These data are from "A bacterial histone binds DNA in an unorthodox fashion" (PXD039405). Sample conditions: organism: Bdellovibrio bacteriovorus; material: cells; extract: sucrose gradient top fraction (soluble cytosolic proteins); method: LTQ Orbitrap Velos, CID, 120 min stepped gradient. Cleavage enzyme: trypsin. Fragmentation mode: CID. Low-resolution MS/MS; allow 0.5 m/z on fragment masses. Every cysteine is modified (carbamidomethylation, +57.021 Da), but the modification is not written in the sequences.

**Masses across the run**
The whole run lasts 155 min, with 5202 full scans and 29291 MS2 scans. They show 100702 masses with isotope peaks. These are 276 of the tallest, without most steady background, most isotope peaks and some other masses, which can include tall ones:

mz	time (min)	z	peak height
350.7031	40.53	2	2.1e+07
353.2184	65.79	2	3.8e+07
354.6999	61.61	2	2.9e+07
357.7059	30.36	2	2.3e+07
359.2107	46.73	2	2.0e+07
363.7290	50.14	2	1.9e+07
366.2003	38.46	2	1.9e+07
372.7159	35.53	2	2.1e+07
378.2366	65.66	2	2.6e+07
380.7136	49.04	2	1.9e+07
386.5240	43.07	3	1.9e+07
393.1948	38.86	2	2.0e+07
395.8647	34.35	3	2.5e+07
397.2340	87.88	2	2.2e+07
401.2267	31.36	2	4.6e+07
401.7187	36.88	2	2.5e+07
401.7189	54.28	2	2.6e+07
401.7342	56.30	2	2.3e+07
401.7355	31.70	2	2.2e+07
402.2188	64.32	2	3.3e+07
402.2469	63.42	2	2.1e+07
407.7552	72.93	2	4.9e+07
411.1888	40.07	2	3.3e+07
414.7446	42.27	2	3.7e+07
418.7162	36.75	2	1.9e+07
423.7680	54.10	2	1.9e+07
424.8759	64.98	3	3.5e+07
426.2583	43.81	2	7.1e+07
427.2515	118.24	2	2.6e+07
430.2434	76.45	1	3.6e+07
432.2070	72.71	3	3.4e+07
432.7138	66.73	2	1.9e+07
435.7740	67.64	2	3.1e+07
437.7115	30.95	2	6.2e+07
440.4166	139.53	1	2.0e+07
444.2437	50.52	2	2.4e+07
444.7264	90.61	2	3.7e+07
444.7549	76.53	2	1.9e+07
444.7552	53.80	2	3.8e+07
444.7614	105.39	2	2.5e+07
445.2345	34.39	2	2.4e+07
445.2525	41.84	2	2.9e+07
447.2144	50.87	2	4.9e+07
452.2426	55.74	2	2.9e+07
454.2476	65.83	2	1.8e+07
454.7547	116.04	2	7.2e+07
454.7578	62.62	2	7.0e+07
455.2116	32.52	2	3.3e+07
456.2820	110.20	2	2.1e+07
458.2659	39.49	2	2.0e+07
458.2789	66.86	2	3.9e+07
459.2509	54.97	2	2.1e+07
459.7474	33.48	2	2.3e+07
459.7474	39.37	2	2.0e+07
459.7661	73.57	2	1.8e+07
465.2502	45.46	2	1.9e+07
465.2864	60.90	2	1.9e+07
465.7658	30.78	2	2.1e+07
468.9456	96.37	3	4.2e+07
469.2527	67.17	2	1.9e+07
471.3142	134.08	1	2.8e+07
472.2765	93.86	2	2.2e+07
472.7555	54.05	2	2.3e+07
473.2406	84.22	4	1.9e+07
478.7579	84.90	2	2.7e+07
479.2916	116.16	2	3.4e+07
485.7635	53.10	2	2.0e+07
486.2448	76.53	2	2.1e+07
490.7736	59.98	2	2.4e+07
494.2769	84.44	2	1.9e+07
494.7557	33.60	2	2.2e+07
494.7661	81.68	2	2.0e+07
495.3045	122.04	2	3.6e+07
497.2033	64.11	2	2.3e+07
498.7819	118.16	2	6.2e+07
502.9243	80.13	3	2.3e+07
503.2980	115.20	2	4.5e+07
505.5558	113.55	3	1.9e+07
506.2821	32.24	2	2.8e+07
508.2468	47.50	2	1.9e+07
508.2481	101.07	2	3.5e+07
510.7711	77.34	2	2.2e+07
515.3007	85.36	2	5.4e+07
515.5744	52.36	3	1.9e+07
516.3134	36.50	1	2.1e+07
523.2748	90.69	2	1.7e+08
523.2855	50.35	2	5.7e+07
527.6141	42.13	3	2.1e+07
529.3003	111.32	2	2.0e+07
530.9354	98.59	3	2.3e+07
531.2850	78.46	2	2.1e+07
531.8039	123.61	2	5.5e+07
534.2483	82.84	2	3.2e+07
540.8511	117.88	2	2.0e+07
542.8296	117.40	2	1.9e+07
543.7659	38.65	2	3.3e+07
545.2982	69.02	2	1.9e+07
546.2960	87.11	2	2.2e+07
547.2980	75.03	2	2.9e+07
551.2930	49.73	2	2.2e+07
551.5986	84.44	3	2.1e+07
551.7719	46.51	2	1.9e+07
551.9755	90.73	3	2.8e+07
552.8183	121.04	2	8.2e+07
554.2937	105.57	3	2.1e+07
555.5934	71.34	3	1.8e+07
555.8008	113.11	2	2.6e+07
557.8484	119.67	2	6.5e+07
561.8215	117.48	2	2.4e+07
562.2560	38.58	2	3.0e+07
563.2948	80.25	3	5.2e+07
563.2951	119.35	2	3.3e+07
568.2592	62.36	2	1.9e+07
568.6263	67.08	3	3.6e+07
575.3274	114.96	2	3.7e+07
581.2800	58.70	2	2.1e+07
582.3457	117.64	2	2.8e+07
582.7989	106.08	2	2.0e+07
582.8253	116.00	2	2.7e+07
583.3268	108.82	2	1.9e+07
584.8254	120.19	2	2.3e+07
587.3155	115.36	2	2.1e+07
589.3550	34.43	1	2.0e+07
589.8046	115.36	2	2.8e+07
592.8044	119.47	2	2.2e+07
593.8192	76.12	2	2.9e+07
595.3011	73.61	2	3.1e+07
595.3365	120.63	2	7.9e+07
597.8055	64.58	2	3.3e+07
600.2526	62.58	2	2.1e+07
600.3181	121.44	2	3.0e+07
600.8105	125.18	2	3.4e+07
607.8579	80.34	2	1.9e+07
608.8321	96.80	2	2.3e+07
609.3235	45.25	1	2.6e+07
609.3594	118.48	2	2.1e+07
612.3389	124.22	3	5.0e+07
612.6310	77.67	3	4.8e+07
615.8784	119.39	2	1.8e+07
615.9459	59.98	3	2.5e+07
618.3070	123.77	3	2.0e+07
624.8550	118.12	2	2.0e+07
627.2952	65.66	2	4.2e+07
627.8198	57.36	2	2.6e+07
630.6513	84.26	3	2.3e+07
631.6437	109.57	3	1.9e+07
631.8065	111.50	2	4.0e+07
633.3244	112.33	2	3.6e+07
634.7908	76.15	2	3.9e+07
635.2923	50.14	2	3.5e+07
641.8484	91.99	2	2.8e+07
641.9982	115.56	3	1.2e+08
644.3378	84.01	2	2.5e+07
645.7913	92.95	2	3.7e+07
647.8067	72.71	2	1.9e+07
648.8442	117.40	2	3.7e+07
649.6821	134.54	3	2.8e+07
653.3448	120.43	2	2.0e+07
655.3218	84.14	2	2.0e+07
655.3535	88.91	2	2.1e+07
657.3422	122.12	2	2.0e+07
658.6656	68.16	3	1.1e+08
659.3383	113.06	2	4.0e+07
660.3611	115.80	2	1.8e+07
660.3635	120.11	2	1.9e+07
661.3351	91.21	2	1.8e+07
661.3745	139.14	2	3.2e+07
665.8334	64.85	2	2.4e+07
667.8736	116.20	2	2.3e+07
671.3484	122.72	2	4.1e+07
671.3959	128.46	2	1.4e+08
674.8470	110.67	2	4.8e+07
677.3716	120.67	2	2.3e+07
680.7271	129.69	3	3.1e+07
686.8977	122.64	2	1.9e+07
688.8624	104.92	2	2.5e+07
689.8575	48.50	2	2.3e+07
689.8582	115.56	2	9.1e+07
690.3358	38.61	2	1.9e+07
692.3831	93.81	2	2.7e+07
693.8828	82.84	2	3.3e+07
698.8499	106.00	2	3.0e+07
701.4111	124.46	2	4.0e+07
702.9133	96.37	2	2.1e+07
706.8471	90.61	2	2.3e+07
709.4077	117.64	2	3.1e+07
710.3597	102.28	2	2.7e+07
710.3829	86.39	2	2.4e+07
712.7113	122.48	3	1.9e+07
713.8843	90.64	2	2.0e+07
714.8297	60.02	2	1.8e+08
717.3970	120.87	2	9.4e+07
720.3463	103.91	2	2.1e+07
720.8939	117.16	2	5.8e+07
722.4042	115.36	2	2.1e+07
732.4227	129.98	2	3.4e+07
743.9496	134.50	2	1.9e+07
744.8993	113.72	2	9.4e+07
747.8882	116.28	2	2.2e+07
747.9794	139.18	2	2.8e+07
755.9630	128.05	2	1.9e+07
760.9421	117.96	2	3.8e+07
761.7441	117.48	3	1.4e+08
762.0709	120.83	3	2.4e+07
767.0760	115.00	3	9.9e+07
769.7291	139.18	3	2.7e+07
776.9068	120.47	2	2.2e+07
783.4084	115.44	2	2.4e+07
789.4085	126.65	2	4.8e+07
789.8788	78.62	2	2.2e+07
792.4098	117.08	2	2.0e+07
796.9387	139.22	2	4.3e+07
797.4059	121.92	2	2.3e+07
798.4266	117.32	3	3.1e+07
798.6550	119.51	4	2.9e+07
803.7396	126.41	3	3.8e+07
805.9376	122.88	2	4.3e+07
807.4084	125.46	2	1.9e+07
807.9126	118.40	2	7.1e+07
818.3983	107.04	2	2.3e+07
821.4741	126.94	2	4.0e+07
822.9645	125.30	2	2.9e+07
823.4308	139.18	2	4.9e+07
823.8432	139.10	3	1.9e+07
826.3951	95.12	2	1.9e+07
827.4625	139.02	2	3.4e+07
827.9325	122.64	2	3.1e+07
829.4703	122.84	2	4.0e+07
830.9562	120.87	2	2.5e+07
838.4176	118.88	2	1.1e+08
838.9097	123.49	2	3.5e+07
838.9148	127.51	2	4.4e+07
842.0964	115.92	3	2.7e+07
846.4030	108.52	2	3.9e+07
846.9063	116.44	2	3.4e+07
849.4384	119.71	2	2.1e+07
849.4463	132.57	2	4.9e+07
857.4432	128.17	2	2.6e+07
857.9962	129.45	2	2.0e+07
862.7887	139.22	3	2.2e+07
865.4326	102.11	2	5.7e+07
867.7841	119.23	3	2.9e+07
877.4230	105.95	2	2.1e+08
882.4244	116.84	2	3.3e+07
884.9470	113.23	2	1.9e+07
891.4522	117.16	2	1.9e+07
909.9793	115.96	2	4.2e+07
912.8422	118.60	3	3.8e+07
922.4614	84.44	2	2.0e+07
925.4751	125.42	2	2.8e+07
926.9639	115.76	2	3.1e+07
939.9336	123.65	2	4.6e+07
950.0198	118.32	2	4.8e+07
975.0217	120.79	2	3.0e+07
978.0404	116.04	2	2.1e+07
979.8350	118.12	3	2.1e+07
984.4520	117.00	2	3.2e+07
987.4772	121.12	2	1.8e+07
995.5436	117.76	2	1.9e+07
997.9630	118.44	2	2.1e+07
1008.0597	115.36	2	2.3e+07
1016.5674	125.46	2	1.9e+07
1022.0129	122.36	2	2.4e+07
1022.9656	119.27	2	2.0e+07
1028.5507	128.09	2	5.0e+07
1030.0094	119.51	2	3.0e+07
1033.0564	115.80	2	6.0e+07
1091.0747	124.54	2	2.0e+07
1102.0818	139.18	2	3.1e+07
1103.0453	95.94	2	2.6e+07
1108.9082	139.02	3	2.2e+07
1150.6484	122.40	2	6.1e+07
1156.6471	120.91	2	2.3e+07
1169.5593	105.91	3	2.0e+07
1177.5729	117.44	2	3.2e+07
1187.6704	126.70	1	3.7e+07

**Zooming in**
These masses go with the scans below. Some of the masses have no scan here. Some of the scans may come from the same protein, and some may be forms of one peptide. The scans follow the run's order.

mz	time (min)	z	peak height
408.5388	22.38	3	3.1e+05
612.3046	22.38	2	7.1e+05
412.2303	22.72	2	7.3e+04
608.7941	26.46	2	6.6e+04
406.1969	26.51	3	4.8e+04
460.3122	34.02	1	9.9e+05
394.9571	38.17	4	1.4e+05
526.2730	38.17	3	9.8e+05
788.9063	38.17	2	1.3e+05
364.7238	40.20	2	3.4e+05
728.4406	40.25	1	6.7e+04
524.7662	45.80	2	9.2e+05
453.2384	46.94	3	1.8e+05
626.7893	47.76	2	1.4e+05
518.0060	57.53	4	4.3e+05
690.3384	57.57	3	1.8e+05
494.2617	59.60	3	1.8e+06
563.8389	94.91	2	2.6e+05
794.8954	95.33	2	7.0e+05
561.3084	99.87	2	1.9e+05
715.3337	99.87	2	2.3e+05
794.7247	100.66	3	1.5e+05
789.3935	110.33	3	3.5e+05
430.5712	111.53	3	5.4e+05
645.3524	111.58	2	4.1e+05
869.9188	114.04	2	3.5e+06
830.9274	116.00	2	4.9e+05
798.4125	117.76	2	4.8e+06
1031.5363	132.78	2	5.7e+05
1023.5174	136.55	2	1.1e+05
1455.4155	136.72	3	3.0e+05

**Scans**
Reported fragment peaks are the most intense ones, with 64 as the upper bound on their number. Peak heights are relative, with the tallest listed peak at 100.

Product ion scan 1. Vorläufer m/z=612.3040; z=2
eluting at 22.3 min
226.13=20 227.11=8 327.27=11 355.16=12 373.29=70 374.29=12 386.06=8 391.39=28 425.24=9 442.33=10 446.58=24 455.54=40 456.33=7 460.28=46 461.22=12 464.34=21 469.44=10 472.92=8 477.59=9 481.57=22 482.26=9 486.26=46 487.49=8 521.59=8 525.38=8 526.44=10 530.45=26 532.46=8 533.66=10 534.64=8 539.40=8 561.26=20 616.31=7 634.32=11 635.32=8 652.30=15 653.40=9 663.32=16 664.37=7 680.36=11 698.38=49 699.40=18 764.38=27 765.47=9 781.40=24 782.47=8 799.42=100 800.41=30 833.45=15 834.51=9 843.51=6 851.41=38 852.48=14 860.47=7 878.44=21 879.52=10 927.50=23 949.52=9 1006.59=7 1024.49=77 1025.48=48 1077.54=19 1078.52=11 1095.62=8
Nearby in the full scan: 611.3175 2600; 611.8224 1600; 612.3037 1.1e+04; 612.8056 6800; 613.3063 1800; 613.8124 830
Assignment: GAAPQTHTSPEK
Estimated confidence: near certain, 99%
From: Putative transcriptional regulator (Bd2155, Q6ML63)
Annotation: 373.29 = y(3) | 460.28 = y(4) | 561.26 = y(5) | 698.38 = y(6) | 799.42 = y(7) | 927.50 = y(8) | 464.34 = y(8)^2 | 1024.49 = y(9) | 1095.62 = y(10) | 425.24 = b(5) | 526.44 = b(6) | 663.32 = b(7) | 764.38 = b(8) | 851.41 = b(9) | 1077.54 = b(11) | 680.36 = y(6)-18 | 781.40 = y(7)-18 | 1006.59 = y(9)-18 | 833.45 = b(9)-18 | 374.29 = y(3) M+1 | 461.22 = y(4) M+1 | 664.37 = b(7) M+1 | 699.40 = y(6) M+1 | 765.47 = b(8) M+1 | 800.41 = y(7) M+1 | 834.51 = b(9)-18 M+1 | 852.48 = b(9) M+1 | 1025.48 = y(9) M+1

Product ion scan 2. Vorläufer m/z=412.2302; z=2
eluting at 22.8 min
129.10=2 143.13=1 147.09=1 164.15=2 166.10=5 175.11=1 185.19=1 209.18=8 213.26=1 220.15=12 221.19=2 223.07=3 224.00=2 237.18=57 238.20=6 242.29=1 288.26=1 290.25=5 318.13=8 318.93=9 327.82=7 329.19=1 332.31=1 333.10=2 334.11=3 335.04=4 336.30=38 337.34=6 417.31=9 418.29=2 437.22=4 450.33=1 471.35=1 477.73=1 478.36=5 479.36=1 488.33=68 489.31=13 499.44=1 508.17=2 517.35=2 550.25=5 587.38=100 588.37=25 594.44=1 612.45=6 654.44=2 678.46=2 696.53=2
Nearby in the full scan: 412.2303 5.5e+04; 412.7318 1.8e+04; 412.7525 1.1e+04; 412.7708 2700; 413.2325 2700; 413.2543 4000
Assignment: VHVAAGNR
Estimated confidence: near certain, 99%
From: Uncharacterized protein (Bd1160, Q6MNS7)
Annotation: 417.31 = y(4) | 488.33 = y(5) | 587.38 = y(6) | 237.18 = b(2) | 336.30 = b(3) | 478.36 = b(5) | 220.15 = b(2)-17 | 318.13 = b(3)-18 | 517.35 = b(6)-18 | 209.18 = a(2) | 418.29 = y(4) M+1 | 479.36 = b(5) M+1 | 489.31 = y(5) M+1 | 588.37 = y(6) M+1

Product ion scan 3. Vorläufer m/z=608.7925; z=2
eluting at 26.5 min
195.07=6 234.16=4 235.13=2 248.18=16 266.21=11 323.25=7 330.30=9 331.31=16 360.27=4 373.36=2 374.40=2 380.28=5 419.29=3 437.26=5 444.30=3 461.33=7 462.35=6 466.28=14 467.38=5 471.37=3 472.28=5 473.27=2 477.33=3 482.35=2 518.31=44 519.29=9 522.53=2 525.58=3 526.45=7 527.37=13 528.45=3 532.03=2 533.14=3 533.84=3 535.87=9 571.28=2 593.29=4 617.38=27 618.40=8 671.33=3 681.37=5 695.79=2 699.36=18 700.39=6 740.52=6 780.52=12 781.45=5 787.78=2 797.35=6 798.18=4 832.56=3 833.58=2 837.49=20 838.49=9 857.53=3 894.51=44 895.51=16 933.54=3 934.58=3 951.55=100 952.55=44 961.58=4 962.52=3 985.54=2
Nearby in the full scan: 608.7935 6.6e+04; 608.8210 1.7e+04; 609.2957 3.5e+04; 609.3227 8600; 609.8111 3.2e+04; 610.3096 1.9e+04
Assignment: AGHGGGYVGTQGR
Estimated confidence: near certain, 99%
From: Uncharacterized protein (Bd1160, Q6MNS7)
Annotation: 360.27 = y(3) | 461.33 = y(4) | 518.31 = y(5) | 617.38 = y(6) | 780.52 = y(7) | 837.49 = y(8) | 894.51 = y(9) | 951.55 = y(10) | 266.21 = b(3) | 323.25 = b(4) | 380.28 = b(5) | 437.26 = b(6) | 699.36 = b(8) | 857.53 = b(10) | 985.54 = b(11) | 444.30 = y(4)-17 | 933.54 = y(10)-18 | 934.58 = y(10)-17 | 535.87 = y(11)-18^2 | 248.18 = b(3)-18 | 681.37 = b(8)-18 | 519.29 = y(5) M+1 | 618.40 = y(6) M+1 | 700.39 = b(8) M+1 | 781.45 = y(7) M+1 | 838.49 = y(8) M+1 | 895.51 = y(9) M+1 | 952.55 = y(10) M+1

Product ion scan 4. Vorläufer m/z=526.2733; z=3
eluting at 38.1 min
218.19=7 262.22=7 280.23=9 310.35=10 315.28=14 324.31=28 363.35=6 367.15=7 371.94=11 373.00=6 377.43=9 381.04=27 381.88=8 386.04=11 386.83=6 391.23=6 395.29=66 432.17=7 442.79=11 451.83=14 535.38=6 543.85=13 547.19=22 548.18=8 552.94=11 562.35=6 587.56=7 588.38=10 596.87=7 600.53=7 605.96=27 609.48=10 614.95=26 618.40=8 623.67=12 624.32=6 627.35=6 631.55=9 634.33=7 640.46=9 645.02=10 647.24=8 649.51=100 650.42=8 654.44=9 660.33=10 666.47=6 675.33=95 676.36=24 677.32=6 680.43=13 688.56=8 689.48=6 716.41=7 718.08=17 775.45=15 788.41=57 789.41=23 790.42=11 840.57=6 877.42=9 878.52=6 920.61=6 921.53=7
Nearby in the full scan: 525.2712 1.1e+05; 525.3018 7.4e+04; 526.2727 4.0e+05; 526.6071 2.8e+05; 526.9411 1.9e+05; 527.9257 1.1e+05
Assignment: AAHSSTPHLGESAIAK
Estimated confidence: near certain, 99%
From: Succinyl-diaminopimelate desuccinylase (dapE, Q6MRF8)
Annotation: 218.19 = y(2) | 618.40 = y(6) | 675.33 = y(7) | 788.41 = y(8) | 562.35 = y(11)^2 | 605.96 = y(12)^2 | 649.51 = y(13)^2 | 718.08 = y(14)^2 | 280.23 = b(3) | 367.15 = b(4) | 451.83 = b(9)^2 | 588.38 = b(12)^2 | 623.67 = b(13)^2 | 680.43 = b(14)^2 | 634.33 = b(7)-18 | 442.79 = b(9)-18^2 | 614.95 = b(13)-18^2 | 676.36 = y(7) M+1

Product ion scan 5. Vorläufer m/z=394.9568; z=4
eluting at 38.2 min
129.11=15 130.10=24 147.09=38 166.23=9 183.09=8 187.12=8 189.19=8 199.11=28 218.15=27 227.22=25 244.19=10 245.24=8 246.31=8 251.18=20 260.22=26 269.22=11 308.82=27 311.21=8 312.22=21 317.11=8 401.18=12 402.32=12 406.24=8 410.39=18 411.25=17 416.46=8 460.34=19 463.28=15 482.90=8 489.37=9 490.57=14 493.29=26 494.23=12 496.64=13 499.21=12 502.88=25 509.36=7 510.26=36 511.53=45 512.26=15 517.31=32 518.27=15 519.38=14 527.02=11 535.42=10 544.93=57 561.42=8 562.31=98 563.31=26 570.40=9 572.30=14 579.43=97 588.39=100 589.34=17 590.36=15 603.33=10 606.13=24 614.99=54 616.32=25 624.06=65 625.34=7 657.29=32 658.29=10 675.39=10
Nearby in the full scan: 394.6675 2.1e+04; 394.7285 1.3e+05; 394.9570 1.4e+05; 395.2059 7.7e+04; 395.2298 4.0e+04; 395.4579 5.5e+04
Same neutral mass as scan 4, in a different charge state and at about the same time. Recurring here: that scan's b(12)^2, b(13)^2, y(2), y(7), y(11)^2 and y(12)^2.
Assignment: AAHSSTPHLGESAIAK
Estimated confidence: near certain, 99%
From: Succinyl-diaminopimelate desuccinylase (dapE, Q6MRF8)
Annotation: 147.09 = y(1) | 218.15 = y(2) | 402.32 = y(4) | 489.37 = y(5) | 675.39 = y(7) | 463.28 = y(9)^2 | 511.53 = y(10)^2 | 562.31 = y(11)^2 | 606.13 = y(12)^2 | 544.93 = b(11)^2 | 588.39 = b(12)^2 | 624.06 = b(13)^2 | 579.43 = b(12)-18^2 | 614.99 = b(13)-18^2

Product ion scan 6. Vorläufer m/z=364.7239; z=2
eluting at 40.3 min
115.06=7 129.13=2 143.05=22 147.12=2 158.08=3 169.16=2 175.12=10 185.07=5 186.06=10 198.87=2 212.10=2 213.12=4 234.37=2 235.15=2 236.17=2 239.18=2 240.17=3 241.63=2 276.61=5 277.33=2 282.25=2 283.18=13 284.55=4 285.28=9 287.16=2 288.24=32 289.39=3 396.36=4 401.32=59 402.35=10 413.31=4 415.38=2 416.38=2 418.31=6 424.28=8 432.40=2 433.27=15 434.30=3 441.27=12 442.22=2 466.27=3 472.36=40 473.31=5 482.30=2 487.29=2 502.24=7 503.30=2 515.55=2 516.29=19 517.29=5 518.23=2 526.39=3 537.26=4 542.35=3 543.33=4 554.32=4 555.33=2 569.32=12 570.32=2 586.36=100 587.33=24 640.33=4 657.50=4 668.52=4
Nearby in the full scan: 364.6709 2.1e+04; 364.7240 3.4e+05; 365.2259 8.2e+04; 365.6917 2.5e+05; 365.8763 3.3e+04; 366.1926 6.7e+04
Assignment: AANALIR
Estimated confidence: very likely, 90%
From: HemG protein (hemG, Q6MHT4)
Annotation: 175.12 = y(1) | 288.24 = y(2) | 401.32 = y(3) | 472.36 = y(4) | 586.36 = y(5) | 657.50 = y(6) | 143.05 = b(2) | 441.27 = b(5) | 554.32 = b(6) | 158.08 = y(1)-17 | 569.32 = y(5)-17 | 239.18 = b(3)-18 | 240.17 = b(3)-17 | 424.28 = b(5)-17 | 537.26 = b(6)-17 | 115.06 = a(2) | 413.31 = a(5) | 526.39 = a(6) | 402.35 = y(3) M+1 | 442.22 = b(5) M+1 | 473.31 = y(4) M+1 | 555.33 = b(6) M+1 | 570.32 = y(5)-17 M+1 | 587.33 = y(5) M+1

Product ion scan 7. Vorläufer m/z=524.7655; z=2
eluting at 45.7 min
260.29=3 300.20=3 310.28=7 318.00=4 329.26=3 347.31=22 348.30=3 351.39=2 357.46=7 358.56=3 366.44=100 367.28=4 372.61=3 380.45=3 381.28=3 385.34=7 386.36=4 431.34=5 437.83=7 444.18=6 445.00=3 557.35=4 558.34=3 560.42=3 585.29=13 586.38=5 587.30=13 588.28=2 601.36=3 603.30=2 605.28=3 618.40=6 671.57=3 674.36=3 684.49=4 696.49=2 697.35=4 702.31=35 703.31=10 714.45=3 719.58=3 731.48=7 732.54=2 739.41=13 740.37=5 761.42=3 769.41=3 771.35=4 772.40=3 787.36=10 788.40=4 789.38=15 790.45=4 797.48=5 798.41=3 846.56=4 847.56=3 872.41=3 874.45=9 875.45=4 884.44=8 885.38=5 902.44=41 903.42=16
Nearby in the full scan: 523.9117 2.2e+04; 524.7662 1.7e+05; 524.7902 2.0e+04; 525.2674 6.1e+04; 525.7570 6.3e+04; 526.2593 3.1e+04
Assignment: DSDLRDSIK
Estimated confidence: near certain, 99%
From: Uncharacterized protein (Bd1160, Q6MNS7)
Annotation: 260.29 = y(2) | 347.31 = y(3) | 618.40 = y(5) | 731.48 = y(6) | 366.44 = y(6)^2 | 846.56 = y(7) | 431.34 = b(4) | 587.30 = b(5) | 702.31 = b(6) | 789.38 = b(7) | 902.44 = b(8) | 329.26 = y(3)-18 | 601.36 = y(5)-17 | 714.45 = y(6)-17 | 300.20 = b(3)-18 | 771.35 = b(7)-18 | 884.44 = b(8)-18 | 674.36 = a(6) | 761.42 = a(7) | 874.45 = a(8) | 588.28 = b(5) M+1 | 703.31 = b(6) M+1 | 732.54 = y(6) M+1 | 790.45 = b(7) M+1 | 847.56 = y(7) M+1 | 903.42 = b(8) M+1

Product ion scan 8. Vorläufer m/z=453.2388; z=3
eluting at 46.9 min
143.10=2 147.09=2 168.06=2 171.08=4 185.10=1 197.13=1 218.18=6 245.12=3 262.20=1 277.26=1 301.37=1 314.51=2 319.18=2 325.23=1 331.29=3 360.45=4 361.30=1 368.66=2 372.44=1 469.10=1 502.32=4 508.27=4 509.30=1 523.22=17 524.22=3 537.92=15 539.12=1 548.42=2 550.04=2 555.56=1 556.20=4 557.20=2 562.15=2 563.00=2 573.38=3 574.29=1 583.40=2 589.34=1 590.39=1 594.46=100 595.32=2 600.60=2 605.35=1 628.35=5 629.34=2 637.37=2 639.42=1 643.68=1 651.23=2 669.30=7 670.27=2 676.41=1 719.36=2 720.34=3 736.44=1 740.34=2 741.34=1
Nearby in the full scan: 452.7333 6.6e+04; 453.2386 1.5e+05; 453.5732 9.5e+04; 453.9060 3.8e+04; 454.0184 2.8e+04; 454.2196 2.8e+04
Assignment: AVLAHM[Oxidation]PVYQGR
Estimated confidence: near certain, 99%
From: Putative transcriptional regulator (Bd2155, Q6ML63)
Annotation: 523.22 = y(4) | 502.32 = y(8)^2 | 537.92 = y(9)^2 | 594.46 = y(10)^2 | 171.08 = b(2) | 368.66 = b(7)^2 | 143.10 = a(2) | 524.22 = y(4) M+1

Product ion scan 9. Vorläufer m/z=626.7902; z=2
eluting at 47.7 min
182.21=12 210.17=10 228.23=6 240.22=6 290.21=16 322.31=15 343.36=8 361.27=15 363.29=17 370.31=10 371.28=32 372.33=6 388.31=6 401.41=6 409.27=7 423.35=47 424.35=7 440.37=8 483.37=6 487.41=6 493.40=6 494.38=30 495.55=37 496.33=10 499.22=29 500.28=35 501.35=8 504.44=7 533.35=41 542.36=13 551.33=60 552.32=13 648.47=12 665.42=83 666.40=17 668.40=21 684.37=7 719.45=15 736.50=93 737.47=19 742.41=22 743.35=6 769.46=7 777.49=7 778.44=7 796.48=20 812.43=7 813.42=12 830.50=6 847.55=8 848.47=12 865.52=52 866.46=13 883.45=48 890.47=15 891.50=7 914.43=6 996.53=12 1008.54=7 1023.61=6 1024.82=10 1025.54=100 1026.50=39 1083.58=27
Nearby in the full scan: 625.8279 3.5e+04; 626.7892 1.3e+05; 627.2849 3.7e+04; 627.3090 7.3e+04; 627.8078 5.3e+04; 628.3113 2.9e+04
Assignment: QVCEANGATFR
Estimated confidence: near certain, 99%
From: Succinyl-diaminopimelate desuccinylase (dapE, Q6MRF8)
Annotation: 322.31 = y(2) | 423.35 = y(3) | 494.38 = y(4) | 551.33 = y(5) | 665.42 = y(6) | 736.50 = y(7) | 865.52 = y(8) | 1025.54 = y(9) | 228.23 = b(2) | 388.31 = b(3) | 830.50 = b(8) | 648.47 = y(6)-17 | 719.45 = y(7)-17 | 847.55 = y(8)-18 | 848.47 = y(8)-17 | 1008.54 = y(9)-17 | 504.44 = y(9)-18^2 | 210.17 = b(2)-18 | 370.31 = b(3)-18 | 371.28 = b(3)-17 | 499.22 = b(4)-18 | 500.28 = b(4)-17 | 684.37 = b(6)-18 | 742.41 = b(7)-17 | 812.43 = b(8)-18 | 813.42 = b(8)-17 | 914.43 = b(9)-17 | 372.33 = b(3)-17 M+1 | 424.35 = y(3) M+1 | 501.35 = b(4)-17 M+1 | 552.32 = y(5) M+1 | 666.40 = y(6) M+1 | 737.47 = y(7) M+1 | 743.35 = b(7)-17 M+1 | 866.46 = y(8) M+1 | 1026.50 = y(9) M+1

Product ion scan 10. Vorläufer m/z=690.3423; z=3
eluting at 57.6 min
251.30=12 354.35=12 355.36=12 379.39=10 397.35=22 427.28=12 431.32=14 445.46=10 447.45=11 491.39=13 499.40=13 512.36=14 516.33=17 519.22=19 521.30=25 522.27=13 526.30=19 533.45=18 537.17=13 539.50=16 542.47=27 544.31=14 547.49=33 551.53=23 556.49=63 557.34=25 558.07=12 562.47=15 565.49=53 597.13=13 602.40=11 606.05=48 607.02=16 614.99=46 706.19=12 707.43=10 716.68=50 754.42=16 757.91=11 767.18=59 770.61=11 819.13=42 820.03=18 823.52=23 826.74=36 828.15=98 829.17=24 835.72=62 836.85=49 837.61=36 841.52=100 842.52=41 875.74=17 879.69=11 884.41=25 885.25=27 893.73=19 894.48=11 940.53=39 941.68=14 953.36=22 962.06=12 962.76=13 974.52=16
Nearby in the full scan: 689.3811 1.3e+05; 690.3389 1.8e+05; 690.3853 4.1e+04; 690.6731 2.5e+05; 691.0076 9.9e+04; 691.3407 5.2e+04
Assignment: EGNVHTPQEHVSIEDLHK
Estimated confidence: near certain, 99%
From: Succinyl-diaminopimelate desuccinylase (dapE, Q6MRF8)
Annotation: 397.35 = y(3) | 512.36 = y(4) | 754.42 = y(6) | 841.52 = y(7) | 940.53 = y(8) | 539.50 = y(9)^2 | 716.68 = y(12)^2 | 767.18 = y(13)^2 | 835.72 = y(14)^2 | 885.25 = y(15)^2 | 537.17 = b(5) | 565.49 = b(10)^2 | 614.99 = b(11)^2 | 893.73 = b(16)^2 | 519.22 = b(5)-18 | 556.49 = b(10)-18^2 | 842.52 = y(7) M+1 | 941.68 = y(8) M+1

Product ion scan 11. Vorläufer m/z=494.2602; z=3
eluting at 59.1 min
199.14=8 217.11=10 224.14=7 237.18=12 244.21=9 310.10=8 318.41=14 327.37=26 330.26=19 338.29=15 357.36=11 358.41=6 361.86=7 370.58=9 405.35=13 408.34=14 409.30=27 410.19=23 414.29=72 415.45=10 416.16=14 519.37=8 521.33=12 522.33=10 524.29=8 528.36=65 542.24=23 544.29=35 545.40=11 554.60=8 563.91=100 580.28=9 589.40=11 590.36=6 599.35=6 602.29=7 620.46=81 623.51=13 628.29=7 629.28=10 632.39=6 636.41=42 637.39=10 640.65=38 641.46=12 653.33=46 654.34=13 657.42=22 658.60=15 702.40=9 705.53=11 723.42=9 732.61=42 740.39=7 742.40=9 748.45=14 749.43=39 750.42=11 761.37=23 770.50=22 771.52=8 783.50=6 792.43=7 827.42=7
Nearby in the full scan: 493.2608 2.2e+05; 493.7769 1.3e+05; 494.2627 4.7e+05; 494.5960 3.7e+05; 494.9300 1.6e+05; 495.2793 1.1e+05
Assignment: QLIAIDSSPTHGNK
Estimated confidence: very likely, 90%
From: Succinyl-diaminopimelate desuccinylase (dapE, Q6MRF8)
Annotation: 653.33 = y(6) | 740.39 = y(7) | 827.42 = y(8) | 414.29 = y(8)^2 | 528.36 = y(10)^2 | 563.91 = y(11)^2 | 620.46 = y(12)^2 | 361.86 = y(7)-18^2 | 519.37 = y(10)-18^2 | 224.14 = b(2)-18 | 338.29 = b(3)-17 | 409.30 = b(4)-17 | 521.33 = b(5)-18 | 327.37 = y(6)^2 or a(3) | 636.41 = b(6)-18 or y(6)-17

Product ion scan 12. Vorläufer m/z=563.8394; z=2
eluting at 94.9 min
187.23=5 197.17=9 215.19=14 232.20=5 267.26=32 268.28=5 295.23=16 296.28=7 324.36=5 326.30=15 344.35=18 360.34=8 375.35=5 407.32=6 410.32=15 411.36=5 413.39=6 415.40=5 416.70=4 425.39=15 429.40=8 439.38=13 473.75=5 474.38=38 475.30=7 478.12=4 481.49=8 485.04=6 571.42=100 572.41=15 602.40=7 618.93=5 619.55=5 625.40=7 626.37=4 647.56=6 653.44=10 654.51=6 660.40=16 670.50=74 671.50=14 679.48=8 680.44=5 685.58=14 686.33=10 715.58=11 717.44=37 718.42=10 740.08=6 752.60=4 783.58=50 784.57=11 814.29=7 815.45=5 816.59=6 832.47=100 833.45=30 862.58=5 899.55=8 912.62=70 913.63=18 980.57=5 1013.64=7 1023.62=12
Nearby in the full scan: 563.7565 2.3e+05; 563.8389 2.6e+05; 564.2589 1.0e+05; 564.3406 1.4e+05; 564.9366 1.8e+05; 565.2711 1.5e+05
Assignment: LTELVPVVEK
Estimated confidence: near certain, 99%
From: Phosphatidylglycerol--prolipoprotein diacylglyceryl transferase (lgt, P60967)
Annotation: 375.35 = y(3) | 474.38 = y(4) | 571.42 = y(5) | 670.50 = y(6) | 783.58 = y(7) | 912.62 = y(8) | 1013.64 = y(9) | 215.19 = b(2) | 344.35 = b(3) | 653.44 = b(6) | 752.60 = b(7) | 980.57 = b(9) | 197.17 = b(2)-18 | 326.30 = b(3)-18 | 439.38 = b(4)-18 | 187.23 = a(2) | 429.40 = a(4) | 475.30 = y(4) M+1 | 572.41 = y(5) M+1 | 654.51 = b(6) M+1 | 671.50 = y(6) M+1 | 784.57 = y(7) M+1 | 913.63 = y(8) M+1

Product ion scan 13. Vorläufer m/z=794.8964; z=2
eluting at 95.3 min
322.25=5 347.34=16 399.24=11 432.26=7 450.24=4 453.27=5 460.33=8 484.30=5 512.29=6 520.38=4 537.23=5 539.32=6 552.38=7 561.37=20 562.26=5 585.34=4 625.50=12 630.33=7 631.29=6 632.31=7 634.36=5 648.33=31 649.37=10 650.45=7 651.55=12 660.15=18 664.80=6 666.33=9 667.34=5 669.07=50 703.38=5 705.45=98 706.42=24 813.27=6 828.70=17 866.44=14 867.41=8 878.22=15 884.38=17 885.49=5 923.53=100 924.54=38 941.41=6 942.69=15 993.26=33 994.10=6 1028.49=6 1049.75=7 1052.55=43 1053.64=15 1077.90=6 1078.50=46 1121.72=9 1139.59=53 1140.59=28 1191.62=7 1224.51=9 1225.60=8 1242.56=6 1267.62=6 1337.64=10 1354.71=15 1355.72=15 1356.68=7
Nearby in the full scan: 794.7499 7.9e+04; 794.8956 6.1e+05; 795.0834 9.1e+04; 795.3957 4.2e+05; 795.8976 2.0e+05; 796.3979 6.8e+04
Assignment: AYSQSEFAGSTILSK
Estimated confidence: near certain, 99%
From: Uncharacterized protein (Bd1160, Q6MNS7)
Annotation: 347.34 = y(3) | 460.33 = y(4) | 561.37 = y(5) | 648.33 = y(6) | 705.45 = y(7) | 923.53 = y(9) | 1052.55 = y(10) | 1139.59 = y(11) | 1267.62 = y(12) | 634.36 = y(12)^2 | 1354.71 = y(13) | 322.25 = b(3) | 450.24 = b(4) | 537.23 = b(5) | 666.33 = b(6) | 813.27 = b(7) | 884.38 = b(8) | 941.41 = b(9) | 1028.49 = b(10) | 1242.56 = b(12) | 1355.72 = b(13) | 630.33 = y(6)-18 | 453.27 = y(9)-18^2 | 625.50 = y(12)-18^2 | 669.07 = y(13)-18^2 | 432.26 = b(4)-18 | 866.44 = b(8)-18 | 1224.51 = b(12)-18 | 1337.64 = b(13)-18 or y(13)-17 | 562.26 = y(5) M+1 | 649.37 = y(6) M+1 | 667.34 = b(6) M+1 | 706.42 = y(7) M+1 | 885.49 = b(8) M+1 | 924.54 = y(9) M+1 | 1053.64 = y(10) M+1 | 1140.59 = y(11) M+1 | 1356.68 = b(13) M+1

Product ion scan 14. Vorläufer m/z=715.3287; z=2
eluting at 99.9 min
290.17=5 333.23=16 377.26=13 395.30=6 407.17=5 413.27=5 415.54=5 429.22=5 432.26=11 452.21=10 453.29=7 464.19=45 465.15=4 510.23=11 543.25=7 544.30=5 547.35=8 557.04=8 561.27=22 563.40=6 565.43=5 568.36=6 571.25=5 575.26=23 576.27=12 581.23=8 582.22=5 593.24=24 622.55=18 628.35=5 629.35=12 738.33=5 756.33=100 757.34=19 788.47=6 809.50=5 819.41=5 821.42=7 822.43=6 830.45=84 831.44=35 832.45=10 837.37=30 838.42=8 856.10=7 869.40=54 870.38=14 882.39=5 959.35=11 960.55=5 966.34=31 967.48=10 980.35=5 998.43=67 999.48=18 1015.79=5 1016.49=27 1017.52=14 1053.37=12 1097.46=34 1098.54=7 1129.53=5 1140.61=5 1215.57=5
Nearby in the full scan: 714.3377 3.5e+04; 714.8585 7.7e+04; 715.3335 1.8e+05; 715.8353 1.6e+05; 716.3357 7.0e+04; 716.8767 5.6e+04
Assignment: GFQVELYESSDR
Estimated confidence: very likely, 90%
From: HemG protein (hemG, Q6MHT4)
Annotation: 290.17 = y(2) | 377.26 = y(3) | 464.19 = y(4) | 593.24 = y(5) | 756.33 = y(6) | 869.40 = y(7) | 998.43 = y(8) | 1097.46 = y(9) | 333.23 = b(3) | 432.26 = b(4) | 561.27 = b(5) | 837.37 = b(7) | 966.34 = b(8) | 1053.37 = b(9) | 1140.61 = b(10) | 575.26 = y(5)-18 | 738.33 = y(6)-18 | 980.35 = y(8)-18 | 543.25 = b(5)-18 | 819.41 = b(7)-18 | 809.50 = a(7) | 465.15 = y(4) M+1 | 757.34 = y(6) M+1 | 838.42 = b(7) M+1 | 870.38 = y(7) M+1 | 967.48 = b(8) M+1 | 999.48 = y(8) M+1 | 1098.54 = y(9) M+1

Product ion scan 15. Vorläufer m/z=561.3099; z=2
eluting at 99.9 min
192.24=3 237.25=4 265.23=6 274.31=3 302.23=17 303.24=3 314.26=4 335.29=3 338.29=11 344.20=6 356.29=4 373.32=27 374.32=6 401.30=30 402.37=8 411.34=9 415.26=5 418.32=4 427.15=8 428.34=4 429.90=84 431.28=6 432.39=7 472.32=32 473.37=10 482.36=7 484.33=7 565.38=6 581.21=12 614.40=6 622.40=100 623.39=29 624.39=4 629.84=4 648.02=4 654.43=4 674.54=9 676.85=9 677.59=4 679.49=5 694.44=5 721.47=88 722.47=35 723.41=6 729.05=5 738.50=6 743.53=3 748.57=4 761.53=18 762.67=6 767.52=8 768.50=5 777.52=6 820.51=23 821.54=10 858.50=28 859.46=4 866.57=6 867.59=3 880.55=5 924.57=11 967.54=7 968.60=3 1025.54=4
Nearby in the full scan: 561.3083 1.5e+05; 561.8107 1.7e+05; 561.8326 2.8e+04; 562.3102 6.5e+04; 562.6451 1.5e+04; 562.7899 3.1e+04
Assignment: GPFVVGNIYR
Estimated confidence: near certain, 99%
From: Uncharacterized protein (Bd1160, Q6MNS7)
Annotation: 338.29 = y(2) | 565.38 = y(4) | 622.40 = y(5) | 721.47 = y(6) | 820.51 = y(7) | 967.54 = y(8) | 484.33 = y(8)^2 | 302.23 = b(3) | 401.30 = b(4) | 482.36 = b(5)-18 | 654.43 = b(7)-17 | 767.52 = b(8)-17 | 274.31 = a(3) | 373.32 = a(4) | 472.32 = a(5) | 402.37 = b(4) M+1 | 623.39 = y(5) M+1 | 722.47 = y(6) M+1 | 821.54 = y(7) M+1 | 968.60 = y(8) M+1

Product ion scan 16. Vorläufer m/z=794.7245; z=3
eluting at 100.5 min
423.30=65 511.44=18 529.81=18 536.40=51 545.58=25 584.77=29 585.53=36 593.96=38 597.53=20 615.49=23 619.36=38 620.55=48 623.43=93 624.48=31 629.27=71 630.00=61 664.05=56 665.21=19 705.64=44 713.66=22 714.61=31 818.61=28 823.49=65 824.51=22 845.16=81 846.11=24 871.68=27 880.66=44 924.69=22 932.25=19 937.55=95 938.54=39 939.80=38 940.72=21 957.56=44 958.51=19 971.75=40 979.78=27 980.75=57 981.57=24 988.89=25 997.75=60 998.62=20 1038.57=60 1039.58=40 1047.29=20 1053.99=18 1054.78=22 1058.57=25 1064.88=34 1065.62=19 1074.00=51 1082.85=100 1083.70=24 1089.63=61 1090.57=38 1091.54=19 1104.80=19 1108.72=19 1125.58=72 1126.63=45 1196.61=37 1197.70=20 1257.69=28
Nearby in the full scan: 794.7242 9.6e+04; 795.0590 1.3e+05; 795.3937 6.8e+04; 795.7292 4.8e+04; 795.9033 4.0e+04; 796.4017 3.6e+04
Assignment: AM[Oxidation]GLDDKPITQASTNEASIFTR
Estimated confidence: near certain, 99%
From: Succinyl-diaminopimelate desuccinylase (dapE, Q6MRF8)
Annotation: 423.30 = y(3) | 536.40 = y(4) | 623.43 = y(5) | 823.49 = y(7) | 937.55 = y(8) | 1038.57 = y(9) | 1125.58 = y(10) | 1196.61 = y(11) | 713.66 = y(13)^2 | 818.61 = y(15)^2 | 997.75 = y(18)^2 | 1082.85 = y(20)^2 | 619.36 = b(6) | 957.56 = b(9) | 1058.57 = b(10) | 529.81 = b(10)^2 | 593.96 = b(11)^2 | 1257.69 = b(12) | 629.27 = b(12)^2 | 845.16 = b(16)^2 | 880.66 = b(17)^2 | 980.75 = b(19)^2 | 1104.80 = b(21)^2 | 871.68 = b(17)-18^2 | 1053.99 = b(20)^2 or y(19)^2 | 624.48 = y(5) M+1 | 824.51 = y(7) M+1 | 938.54 = y(8) M+1 | 958.51 = b(9) M+1 | 1039.58 = y(9) M+1 | 1126.63 = y(10) M+1 | 1197.70 = y(11) M+1

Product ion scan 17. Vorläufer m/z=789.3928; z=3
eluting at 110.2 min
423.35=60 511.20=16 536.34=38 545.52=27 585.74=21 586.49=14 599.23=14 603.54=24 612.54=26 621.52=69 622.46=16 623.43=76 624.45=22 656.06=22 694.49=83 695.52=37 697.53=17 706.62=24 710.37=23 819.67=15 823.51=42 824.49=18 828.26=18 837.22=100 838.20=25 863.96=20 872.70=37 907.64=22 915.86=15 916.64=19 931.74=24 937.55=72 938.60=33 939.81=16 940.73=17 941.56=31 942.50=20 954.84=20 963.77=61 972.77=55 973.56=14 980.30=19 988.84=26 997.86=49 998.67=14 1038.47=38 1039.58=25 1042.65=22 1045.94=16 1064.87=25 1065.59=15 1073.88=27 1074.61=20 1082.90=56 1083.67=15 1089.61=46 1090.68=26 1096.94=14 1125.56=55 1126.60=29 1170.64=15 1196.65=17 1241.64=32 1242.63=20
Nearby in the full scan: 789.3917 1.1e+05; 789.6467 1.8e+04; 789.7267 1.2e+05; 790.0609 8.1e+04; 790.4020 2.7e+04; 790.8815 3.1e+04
Against scan 16, this peptide measures about 16.00 Da lighter. Shared peaks include scan 16's y(5), y(7), y(8), y(9), y(10), y(11), y(18)^2 and y(20)^2. Moved by the same mass, divided by the ion's charge: that scan's b(9) to 941.56, b(10) to 1042.65, b(12) to 1241.64, b(12)^2 to 621.52, b(16)^2 to 837.22.
Assignment: AMGLDDKPITQASTNEASIFTR
Estimated confidence: near certain, 99%
From: Succinyl-diaminopimelate desuccinylase (dapE, Q6MRF8)
Annotation: 423.35 = y(3) | 536.34 = y(4) | 623.43 = y(5) | 694.49 = y(6) | 823.51 = y(7) | 937.55 = y(8) | 1038.47 = y(9) | 1125.56 = y(10) | 1196.65 = y(11) | 997.86 = y(18)^2 | 1082.90 = y(20)^2 | 941.56 = b(9) | 1042.65 = b(10) | 1170.64 = b(11) | 1241.64 = b(12) | 621.52 = b(12)^2 | 837.22 = b(16)^2 | 872.70 = b(17)^2 | 972.77 = b(19)^2 | 1096.94 = b(21)^2 | 612.54 = b(12)-18^2 | 656.06 = b(13)-18^2 | 624.45 = y(5) M+1 | 695.52 = y(6) M+1 | 824.49 = y(7) M+1 | 938.60 = y(8) M+1 | 942.50 = b(9) M+1 | 1039.58 = y(9) M+1 | 1126.60 = y(10) M+1 | 1242.63 = b(12) M+1

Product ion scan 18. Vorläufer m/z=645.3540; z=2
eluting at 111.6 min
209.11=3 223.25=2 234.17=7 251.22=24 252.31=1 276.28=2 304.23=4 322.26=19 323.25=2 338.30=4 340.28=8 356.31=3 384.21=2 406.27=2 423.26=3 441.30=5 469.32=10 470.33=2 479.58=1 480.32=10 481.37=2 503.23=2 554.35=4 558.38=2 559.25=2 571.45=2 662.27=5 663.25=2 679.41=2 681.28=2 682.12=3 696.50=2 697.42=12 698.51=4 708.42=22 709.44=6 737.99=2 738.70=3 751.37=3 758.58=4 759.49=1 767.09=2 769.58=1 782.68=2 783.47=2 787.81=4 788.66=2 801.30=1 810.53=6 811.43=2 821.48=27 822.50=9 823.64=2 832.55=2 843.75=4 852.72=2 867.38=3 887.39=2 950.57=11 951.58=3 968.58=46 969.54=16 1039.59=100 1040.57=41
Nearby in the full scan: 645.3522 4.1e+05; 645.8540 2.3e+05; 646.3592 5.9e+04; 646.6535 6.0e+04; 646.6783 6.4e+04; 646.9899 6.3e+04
Assignment: IHAFIDIGFTR
Estimated confidence: near certain, 99%
From: Putative transcriptional regulator (Bd2155, Q6ML63)
Annotation: 423.26 = y(3) | 480.32 = y(4) | 708.42 = y(6) | 821.48 = y(7) | 968.58 = y(8) | 1039.59 = y(9) | 251.22 = b(2) | 322.26 = b(3) | 469.32 = b(4) | 697.42 = b(6) | 810.53 = b(7) | 950.57 = y(8)-18 | 234.17 = b(2)-17 | 304.23 = b(3)-18 | 441.30 = a(4) | 470.33 = b(4) M+1 | 481.37 = y(4) M+1 | 698.51 = b(6) M+1 | 709.44 = y(6) M+1 | 811.43 = b(7) M+1 | 822.50 = y(7) M+1 | 969.54 = y(8) M+1 | 1040.57 = y(9) M+1

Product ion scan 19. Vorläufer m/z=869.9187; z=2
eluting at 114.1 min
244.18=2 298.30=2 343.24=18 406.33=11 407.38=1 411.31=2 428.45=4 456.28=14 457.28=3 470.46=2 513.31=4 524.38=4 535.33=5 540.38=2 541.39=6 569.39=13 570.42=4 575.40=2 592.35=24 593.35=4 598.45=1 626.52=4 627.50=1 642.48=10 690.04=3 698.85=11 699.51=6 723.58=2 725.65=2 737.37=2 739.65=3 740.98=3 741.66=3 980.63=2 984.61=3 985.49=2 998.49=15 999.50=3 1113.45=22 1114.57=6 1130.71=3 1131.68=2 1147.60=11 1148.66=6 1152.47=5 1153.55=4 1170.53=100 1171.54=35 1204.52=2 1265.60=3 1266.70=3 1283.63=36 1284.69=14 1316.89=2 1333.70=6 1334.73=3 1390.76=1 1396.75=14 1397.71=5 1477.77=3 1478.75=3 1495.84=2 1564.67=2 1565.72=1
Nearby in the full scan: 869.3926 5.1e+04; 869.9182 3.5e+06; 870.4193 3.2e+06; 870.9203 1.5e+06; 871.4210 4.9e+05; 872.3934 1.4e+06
Assignment: IGSIVVGDENYGEGSSR
Estimated confidence: near certain, 99%
From: Aconitate hydratase A (LMANV2_90064, A0AAQ1P400, Leptospira interrogans)
Annotation: 406.33 = y(4) | 535.33 = y(5) | 592.35 = y(6) | 998.49 = y(9) | 1113.45 = y(10) | 1170.53 = y(11) | 569.39 = b(6) | 626.52 = b(7) | 984.61 = b(10) | 1147.60 = b(11) | 1204.52 = b(12) | 1333.70 = b(13) | 1390.76 = b(14) | 1477.77 = b(15) | 737.37 = y(7)-18 | 1152.47 = y(11)-18 | 1130.71 = b(11)-17 | 343.24 = a(4) | 541.39 = a(6) | 407.38 = y(4) M+1 | 570.42 = b(6) M+1 | 593.35 = y(6) M+1 | 627.50 = b(7) M+1 | 985.49 = b(10) M+1 | 999.50 = y(9) M+1 | 1114.57 = y(10) M+1 | 1131.68 = b(11)-17 M+1 | 1148.66 = b(11) M+1 | 1171.54 = y(11) M+1 | 1334.73 = b(13) M+1 | 1478.75 = b(15) M+1

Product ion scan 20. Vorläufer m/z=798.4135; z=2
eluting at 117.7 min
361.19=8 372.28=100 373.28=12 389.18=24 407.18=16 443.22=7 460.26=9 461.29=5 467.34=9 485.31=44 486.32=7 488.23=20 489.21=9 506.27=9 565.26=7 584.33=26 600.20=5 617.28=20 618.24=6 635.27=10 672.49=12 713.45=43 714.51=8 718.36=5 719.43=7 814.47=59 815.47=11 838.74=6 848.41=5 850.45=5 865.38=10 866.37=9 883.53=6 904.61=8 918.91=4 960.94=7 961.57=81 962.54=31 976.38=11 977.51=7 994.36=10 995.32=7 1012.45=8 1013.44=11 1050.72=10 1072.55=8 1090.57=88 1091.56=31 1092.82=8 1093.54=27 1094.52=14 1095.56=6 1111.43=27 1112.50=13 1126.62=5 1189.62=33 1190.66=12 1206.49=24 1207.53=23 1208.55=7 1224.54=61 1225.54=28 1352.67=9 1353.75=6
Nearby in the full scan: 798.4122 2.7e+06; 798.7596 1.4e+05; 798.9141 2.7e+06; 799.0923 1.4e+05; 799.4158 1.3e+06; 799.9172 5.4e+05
Assignment: unassigned

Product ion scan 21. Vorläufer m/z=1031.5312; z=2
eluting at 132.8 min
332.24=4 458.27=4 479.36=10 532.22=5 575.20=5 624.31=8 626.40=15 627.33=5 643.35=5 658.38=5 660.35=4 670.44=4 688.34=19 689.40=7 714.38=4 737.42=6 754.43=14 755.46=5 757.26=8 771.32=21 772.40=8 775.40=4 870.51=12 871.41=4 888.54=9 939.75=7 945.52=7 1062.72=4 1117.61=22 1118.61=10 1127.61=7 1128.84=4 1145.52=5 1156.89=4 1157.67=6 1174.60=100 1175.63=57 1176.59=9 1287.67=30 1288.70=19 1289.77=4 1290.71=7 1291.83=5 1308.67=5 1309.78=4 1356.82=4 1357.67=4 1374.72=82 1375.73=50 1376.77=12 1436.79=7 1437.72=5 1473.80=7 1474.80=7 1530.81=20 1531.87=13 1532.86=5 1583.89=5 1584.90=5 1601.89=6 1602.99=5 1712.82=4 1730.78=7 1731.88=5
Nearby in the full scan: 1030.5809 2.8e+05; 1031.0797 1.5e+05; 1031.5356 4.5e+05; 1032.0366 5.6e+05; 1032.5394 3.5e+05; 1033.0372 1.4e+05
Assignment: IAEM[Oxidation]AGVSIGSLYQFFANK
Estimated confidence: very likely, 90%
From: Putative transcriptional regulator (Bd2155, Q6ML63)
Annotation: 332.24 = y(3) | 479.36 = y(4) | 626.40 = y(5) | 754.43 = y(6) | 1117.61 = y(9) | 1174.60 = y(10) | 1287.67 = y(11) | 1374.72 = y(12) | 1473.80 = y(13) | 1530.81 = y(14) | 1601.89 = y(15) | 532.22 = b(5) | 688.34 = b(7) | 775.40 = b(8) | 888.54 = b(9) | 945.52 = b(10) | 1145.52 = b(12) | 1308.67 = b(13) | 1436.79 = b(14) | 1730.78 = b(16) | 1157.67 = y(10)-17 | 1356.82 = y(12)-18 | 1357.67 = y(12)-17 | 1584.90 = y(15)-17 | 670.44 = b(7)-18 | 870.51 = b(9)-18 | 1127.61 = b(12)-18 | 1290.71 = b(13)-18 | 1712.82 = b(16)-18 | 660.35 = a(7) | 757.26 = b(8)-18 or y(14)-18^2 | 627.33 = y(5) M+1 | 689.40 = b(7) M+1 | 755.46 = y(6) M+1 | 871.41 = b(9)-18 M+1 | 1118.61 = y(9) M+1 | 1175.63 = y(10) M+1 | 1288.70 = y(11) M+1 | 1291.83 = b(13)-18 M+1 | 1309.78 = b(13) M+1 | 1375.73 = y(12) M+1 | 1437.72 = b(14) M+1 | 1474.80 = y(13) M+1 | 1531.87 = y(14) M+1 | 1602.99 = y(15) M+1

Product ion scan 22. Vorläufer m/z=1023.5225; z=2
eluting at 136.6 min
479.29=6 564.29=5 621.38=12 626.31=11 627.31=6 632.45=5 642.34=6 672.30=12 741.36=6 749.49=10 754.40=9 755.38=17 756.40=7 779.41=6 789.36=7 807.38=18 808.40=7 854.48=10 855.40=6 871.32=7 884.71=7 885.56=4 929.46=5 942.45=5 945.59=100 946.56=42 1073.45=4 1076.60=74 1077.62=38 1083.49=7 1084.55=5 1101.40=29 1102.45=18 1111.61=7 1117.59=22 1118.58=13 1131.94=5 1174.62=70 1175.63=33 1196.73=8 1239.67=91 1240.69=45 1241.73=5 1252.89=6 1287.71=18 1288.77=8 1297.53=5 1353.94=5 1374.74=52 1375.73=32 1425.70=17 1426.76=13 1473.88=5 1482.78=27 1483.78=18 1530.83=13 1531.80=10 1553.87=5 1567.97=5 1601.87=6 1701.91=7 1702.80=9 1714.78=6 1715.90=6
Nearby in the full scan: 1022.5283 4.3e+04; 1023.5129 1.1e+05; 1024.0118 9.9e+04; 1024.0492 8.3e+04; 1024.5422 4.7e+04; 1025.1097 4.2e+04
Relative to scan 21, the neutral mass is about 16.02 Da lighter. Recurring here: scan 21's y(6), y(9), y(10), y(11), y(12), y(13), y(14) and y(15). Shifted by that mass: scan 21's b(7) to 672.30, b(10) to 929.46.
Assignment: IAEMAGVSIGSLYQFFANK
Estimated confidence: near certain, 99%
From: Putative transcriptional regulator (Bd2155, Q6ML63)
Annotation: 479.29 = y(4) | 626.31 = y(5) | 754.40 = y(6) | 1117.59 = y(9) | 1174.62 = y(10) | 1287.71 = y(11) | 1374.74 = y(12) | 1473.88 = y(13) | 1530.83 = y(14) | 1601.87 = y(15) | 672.30 = b(7) | 929.46 = b(10) | 741.36 = b(8)-18 | 854.48 = b(9)-18 | 1111.61 = b(12)-18 | 627.31 = y(5) M+1 | 855.40 = b(9)-18 M+1 | 1118.58 = y(9) M+1 | 1175.63 = y(10) M+1 | 1288.77 = y(11) M+1 | 1375.73 = y(12) M+1 | 1531.80 = y(14) M+1

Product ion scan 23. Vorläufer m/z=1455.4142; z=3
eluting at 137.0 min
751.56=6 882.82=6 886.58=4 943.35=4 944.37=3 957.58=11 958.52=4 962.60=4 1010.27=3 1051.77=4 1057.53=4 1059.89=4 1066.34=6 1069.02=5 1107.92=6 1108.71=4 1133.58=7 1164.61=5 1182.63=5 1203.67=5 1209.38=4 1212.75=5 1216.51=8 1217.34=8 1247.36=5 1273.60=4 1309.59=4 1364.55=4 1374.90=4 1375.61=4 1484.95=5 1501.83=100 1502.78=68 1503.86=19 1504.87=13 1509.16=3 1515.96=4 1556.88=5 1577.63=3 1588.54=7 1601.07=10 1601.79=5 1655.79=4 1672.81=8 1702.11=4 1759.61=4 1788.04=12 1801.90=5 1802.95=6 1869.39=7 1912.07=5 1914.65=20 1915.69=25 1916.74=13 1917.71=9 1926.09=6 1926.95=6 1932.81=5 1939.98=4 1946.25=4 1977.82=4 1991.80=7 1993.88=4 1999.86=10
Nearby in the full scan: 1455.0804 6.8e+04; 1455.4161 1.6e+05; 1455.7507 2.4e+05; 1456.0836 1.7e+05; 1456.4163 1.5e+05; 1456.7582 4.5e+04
Assignment: unknown

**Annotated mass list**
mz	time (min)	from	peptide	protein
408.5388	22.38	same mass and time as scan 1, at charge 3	GAAPQTHTSPEK	Putative transcriptional regulator (Q6ML63)
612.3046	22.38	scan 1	GAAPQTHTSPEK	Putative transcriptional regulator (Q6ML63)
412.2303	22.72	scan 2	VHVAAGNR	Uncharacterized protein (Q6MNS7)
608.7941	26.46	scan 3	AGHGGGYVGTQGR	Uncharacterized protein (Q6MNS7)
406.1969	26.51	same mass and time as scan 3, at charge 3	AGHGGGYVGTQGR	Uncharacterized protein (Q6MNS7)
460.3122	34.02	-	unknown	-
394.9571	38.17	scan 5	AAHSSTPHLGESAIAK	dapE
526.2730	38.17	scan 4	AAHSSTPHLGESAIAK	dapE
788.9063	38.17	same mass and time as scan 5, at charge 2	AAHSSTPHLGESAIAK	dapE
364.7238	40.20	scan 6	AANALIR	hemG
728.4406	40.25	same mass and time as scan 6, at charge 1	AANALIR	hemG
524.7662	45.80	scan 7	DSDLRDSIK	Uncharacterized protein (Q6MNS7)
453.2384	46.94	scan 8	AVLAHM[Oxidation]PVYQGR	Putative transcriptional regulator (Q6ML63)
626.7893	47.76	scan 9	QVCEANGATFR	dapE
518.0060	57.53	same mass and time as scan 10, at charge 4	EGNVHTPQEHVSIEDLHK	dapE
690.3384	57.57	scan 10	EGNVHTPQEHVSIEDLHK	dapE
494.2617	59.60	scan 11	QLIAIDSSPTHGNK	dapE
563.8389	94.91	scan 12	LTELVPVVEK	lgt
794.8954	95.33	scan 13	AYSQSEFAGSTILSK	Uncharacterized protein (Q6MNS7)
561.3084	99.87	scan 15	GPFVVGNIYR	Uncharacterized protein (Q6MNS7)
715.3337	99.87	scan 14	GFQVELYESSDR	hemG
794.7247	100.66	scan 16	AM[Oxidation]GLDDKPITQASTNEASIFTR	dapE
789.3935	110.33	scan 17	AMGLDDKPITQASTNEASIFTR	dapE
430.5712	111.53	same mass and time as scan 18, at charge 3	IHAFIDIGFTR	Putative transcriptional regulator (Q6ML63)
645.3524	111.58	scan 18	IHAFIDIGFTR	Putative transcriptional regulator (Q6ML63)
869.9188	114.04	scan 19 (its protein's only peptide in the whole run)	IGSIVVGDENYGEGSSR	Aconitate hydratase A (A0AAQ1P400) (rests on one peptide)
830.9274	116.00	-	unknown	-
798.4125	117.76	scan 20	unknown	-
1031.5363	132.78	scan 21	IAEM[Oxidation]AGVSIGSLYQFFANK	Putative transcriptional regulator (Q6ML63)
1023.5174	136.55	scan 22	IAEMAGVSIGSLYQFFANK	Putative transcriptional regulator (Q6ML63)
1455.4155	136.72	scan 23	unknown	-

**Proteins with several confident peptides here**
- Scans 1, 8, 18, 21 and 22: 4 peptides of Putative transcriptional regulator (Bd2155, Q6ML63). These scans cover residues 2-13, 53-71, 106-116 and 150-161 of its 208 residues.
- Scans 2, 3, 7, 13 and 15: 5 peptides of Uncharacterized protein (Bd1160, Q6MNS7). These scans cover residues 249-263, 321-328, 335-343 and 481-503 of its 561 residues.
- Scans 4, 5, 9, 10, 11, 16 and 17: 5 peptides of Succinyl-diaminopimelate desuccinylase (dapE, Q6MRF8). These scans cover residues 9-22, 216-231, 346-356, 382-403 and 417-434 of its 448 residues.
- Scans 6 and 14: 2 peptides of HemG protein (hemG, Q6MHT4). These scans cover residues 24-35 and 53-59 of its 405 residues.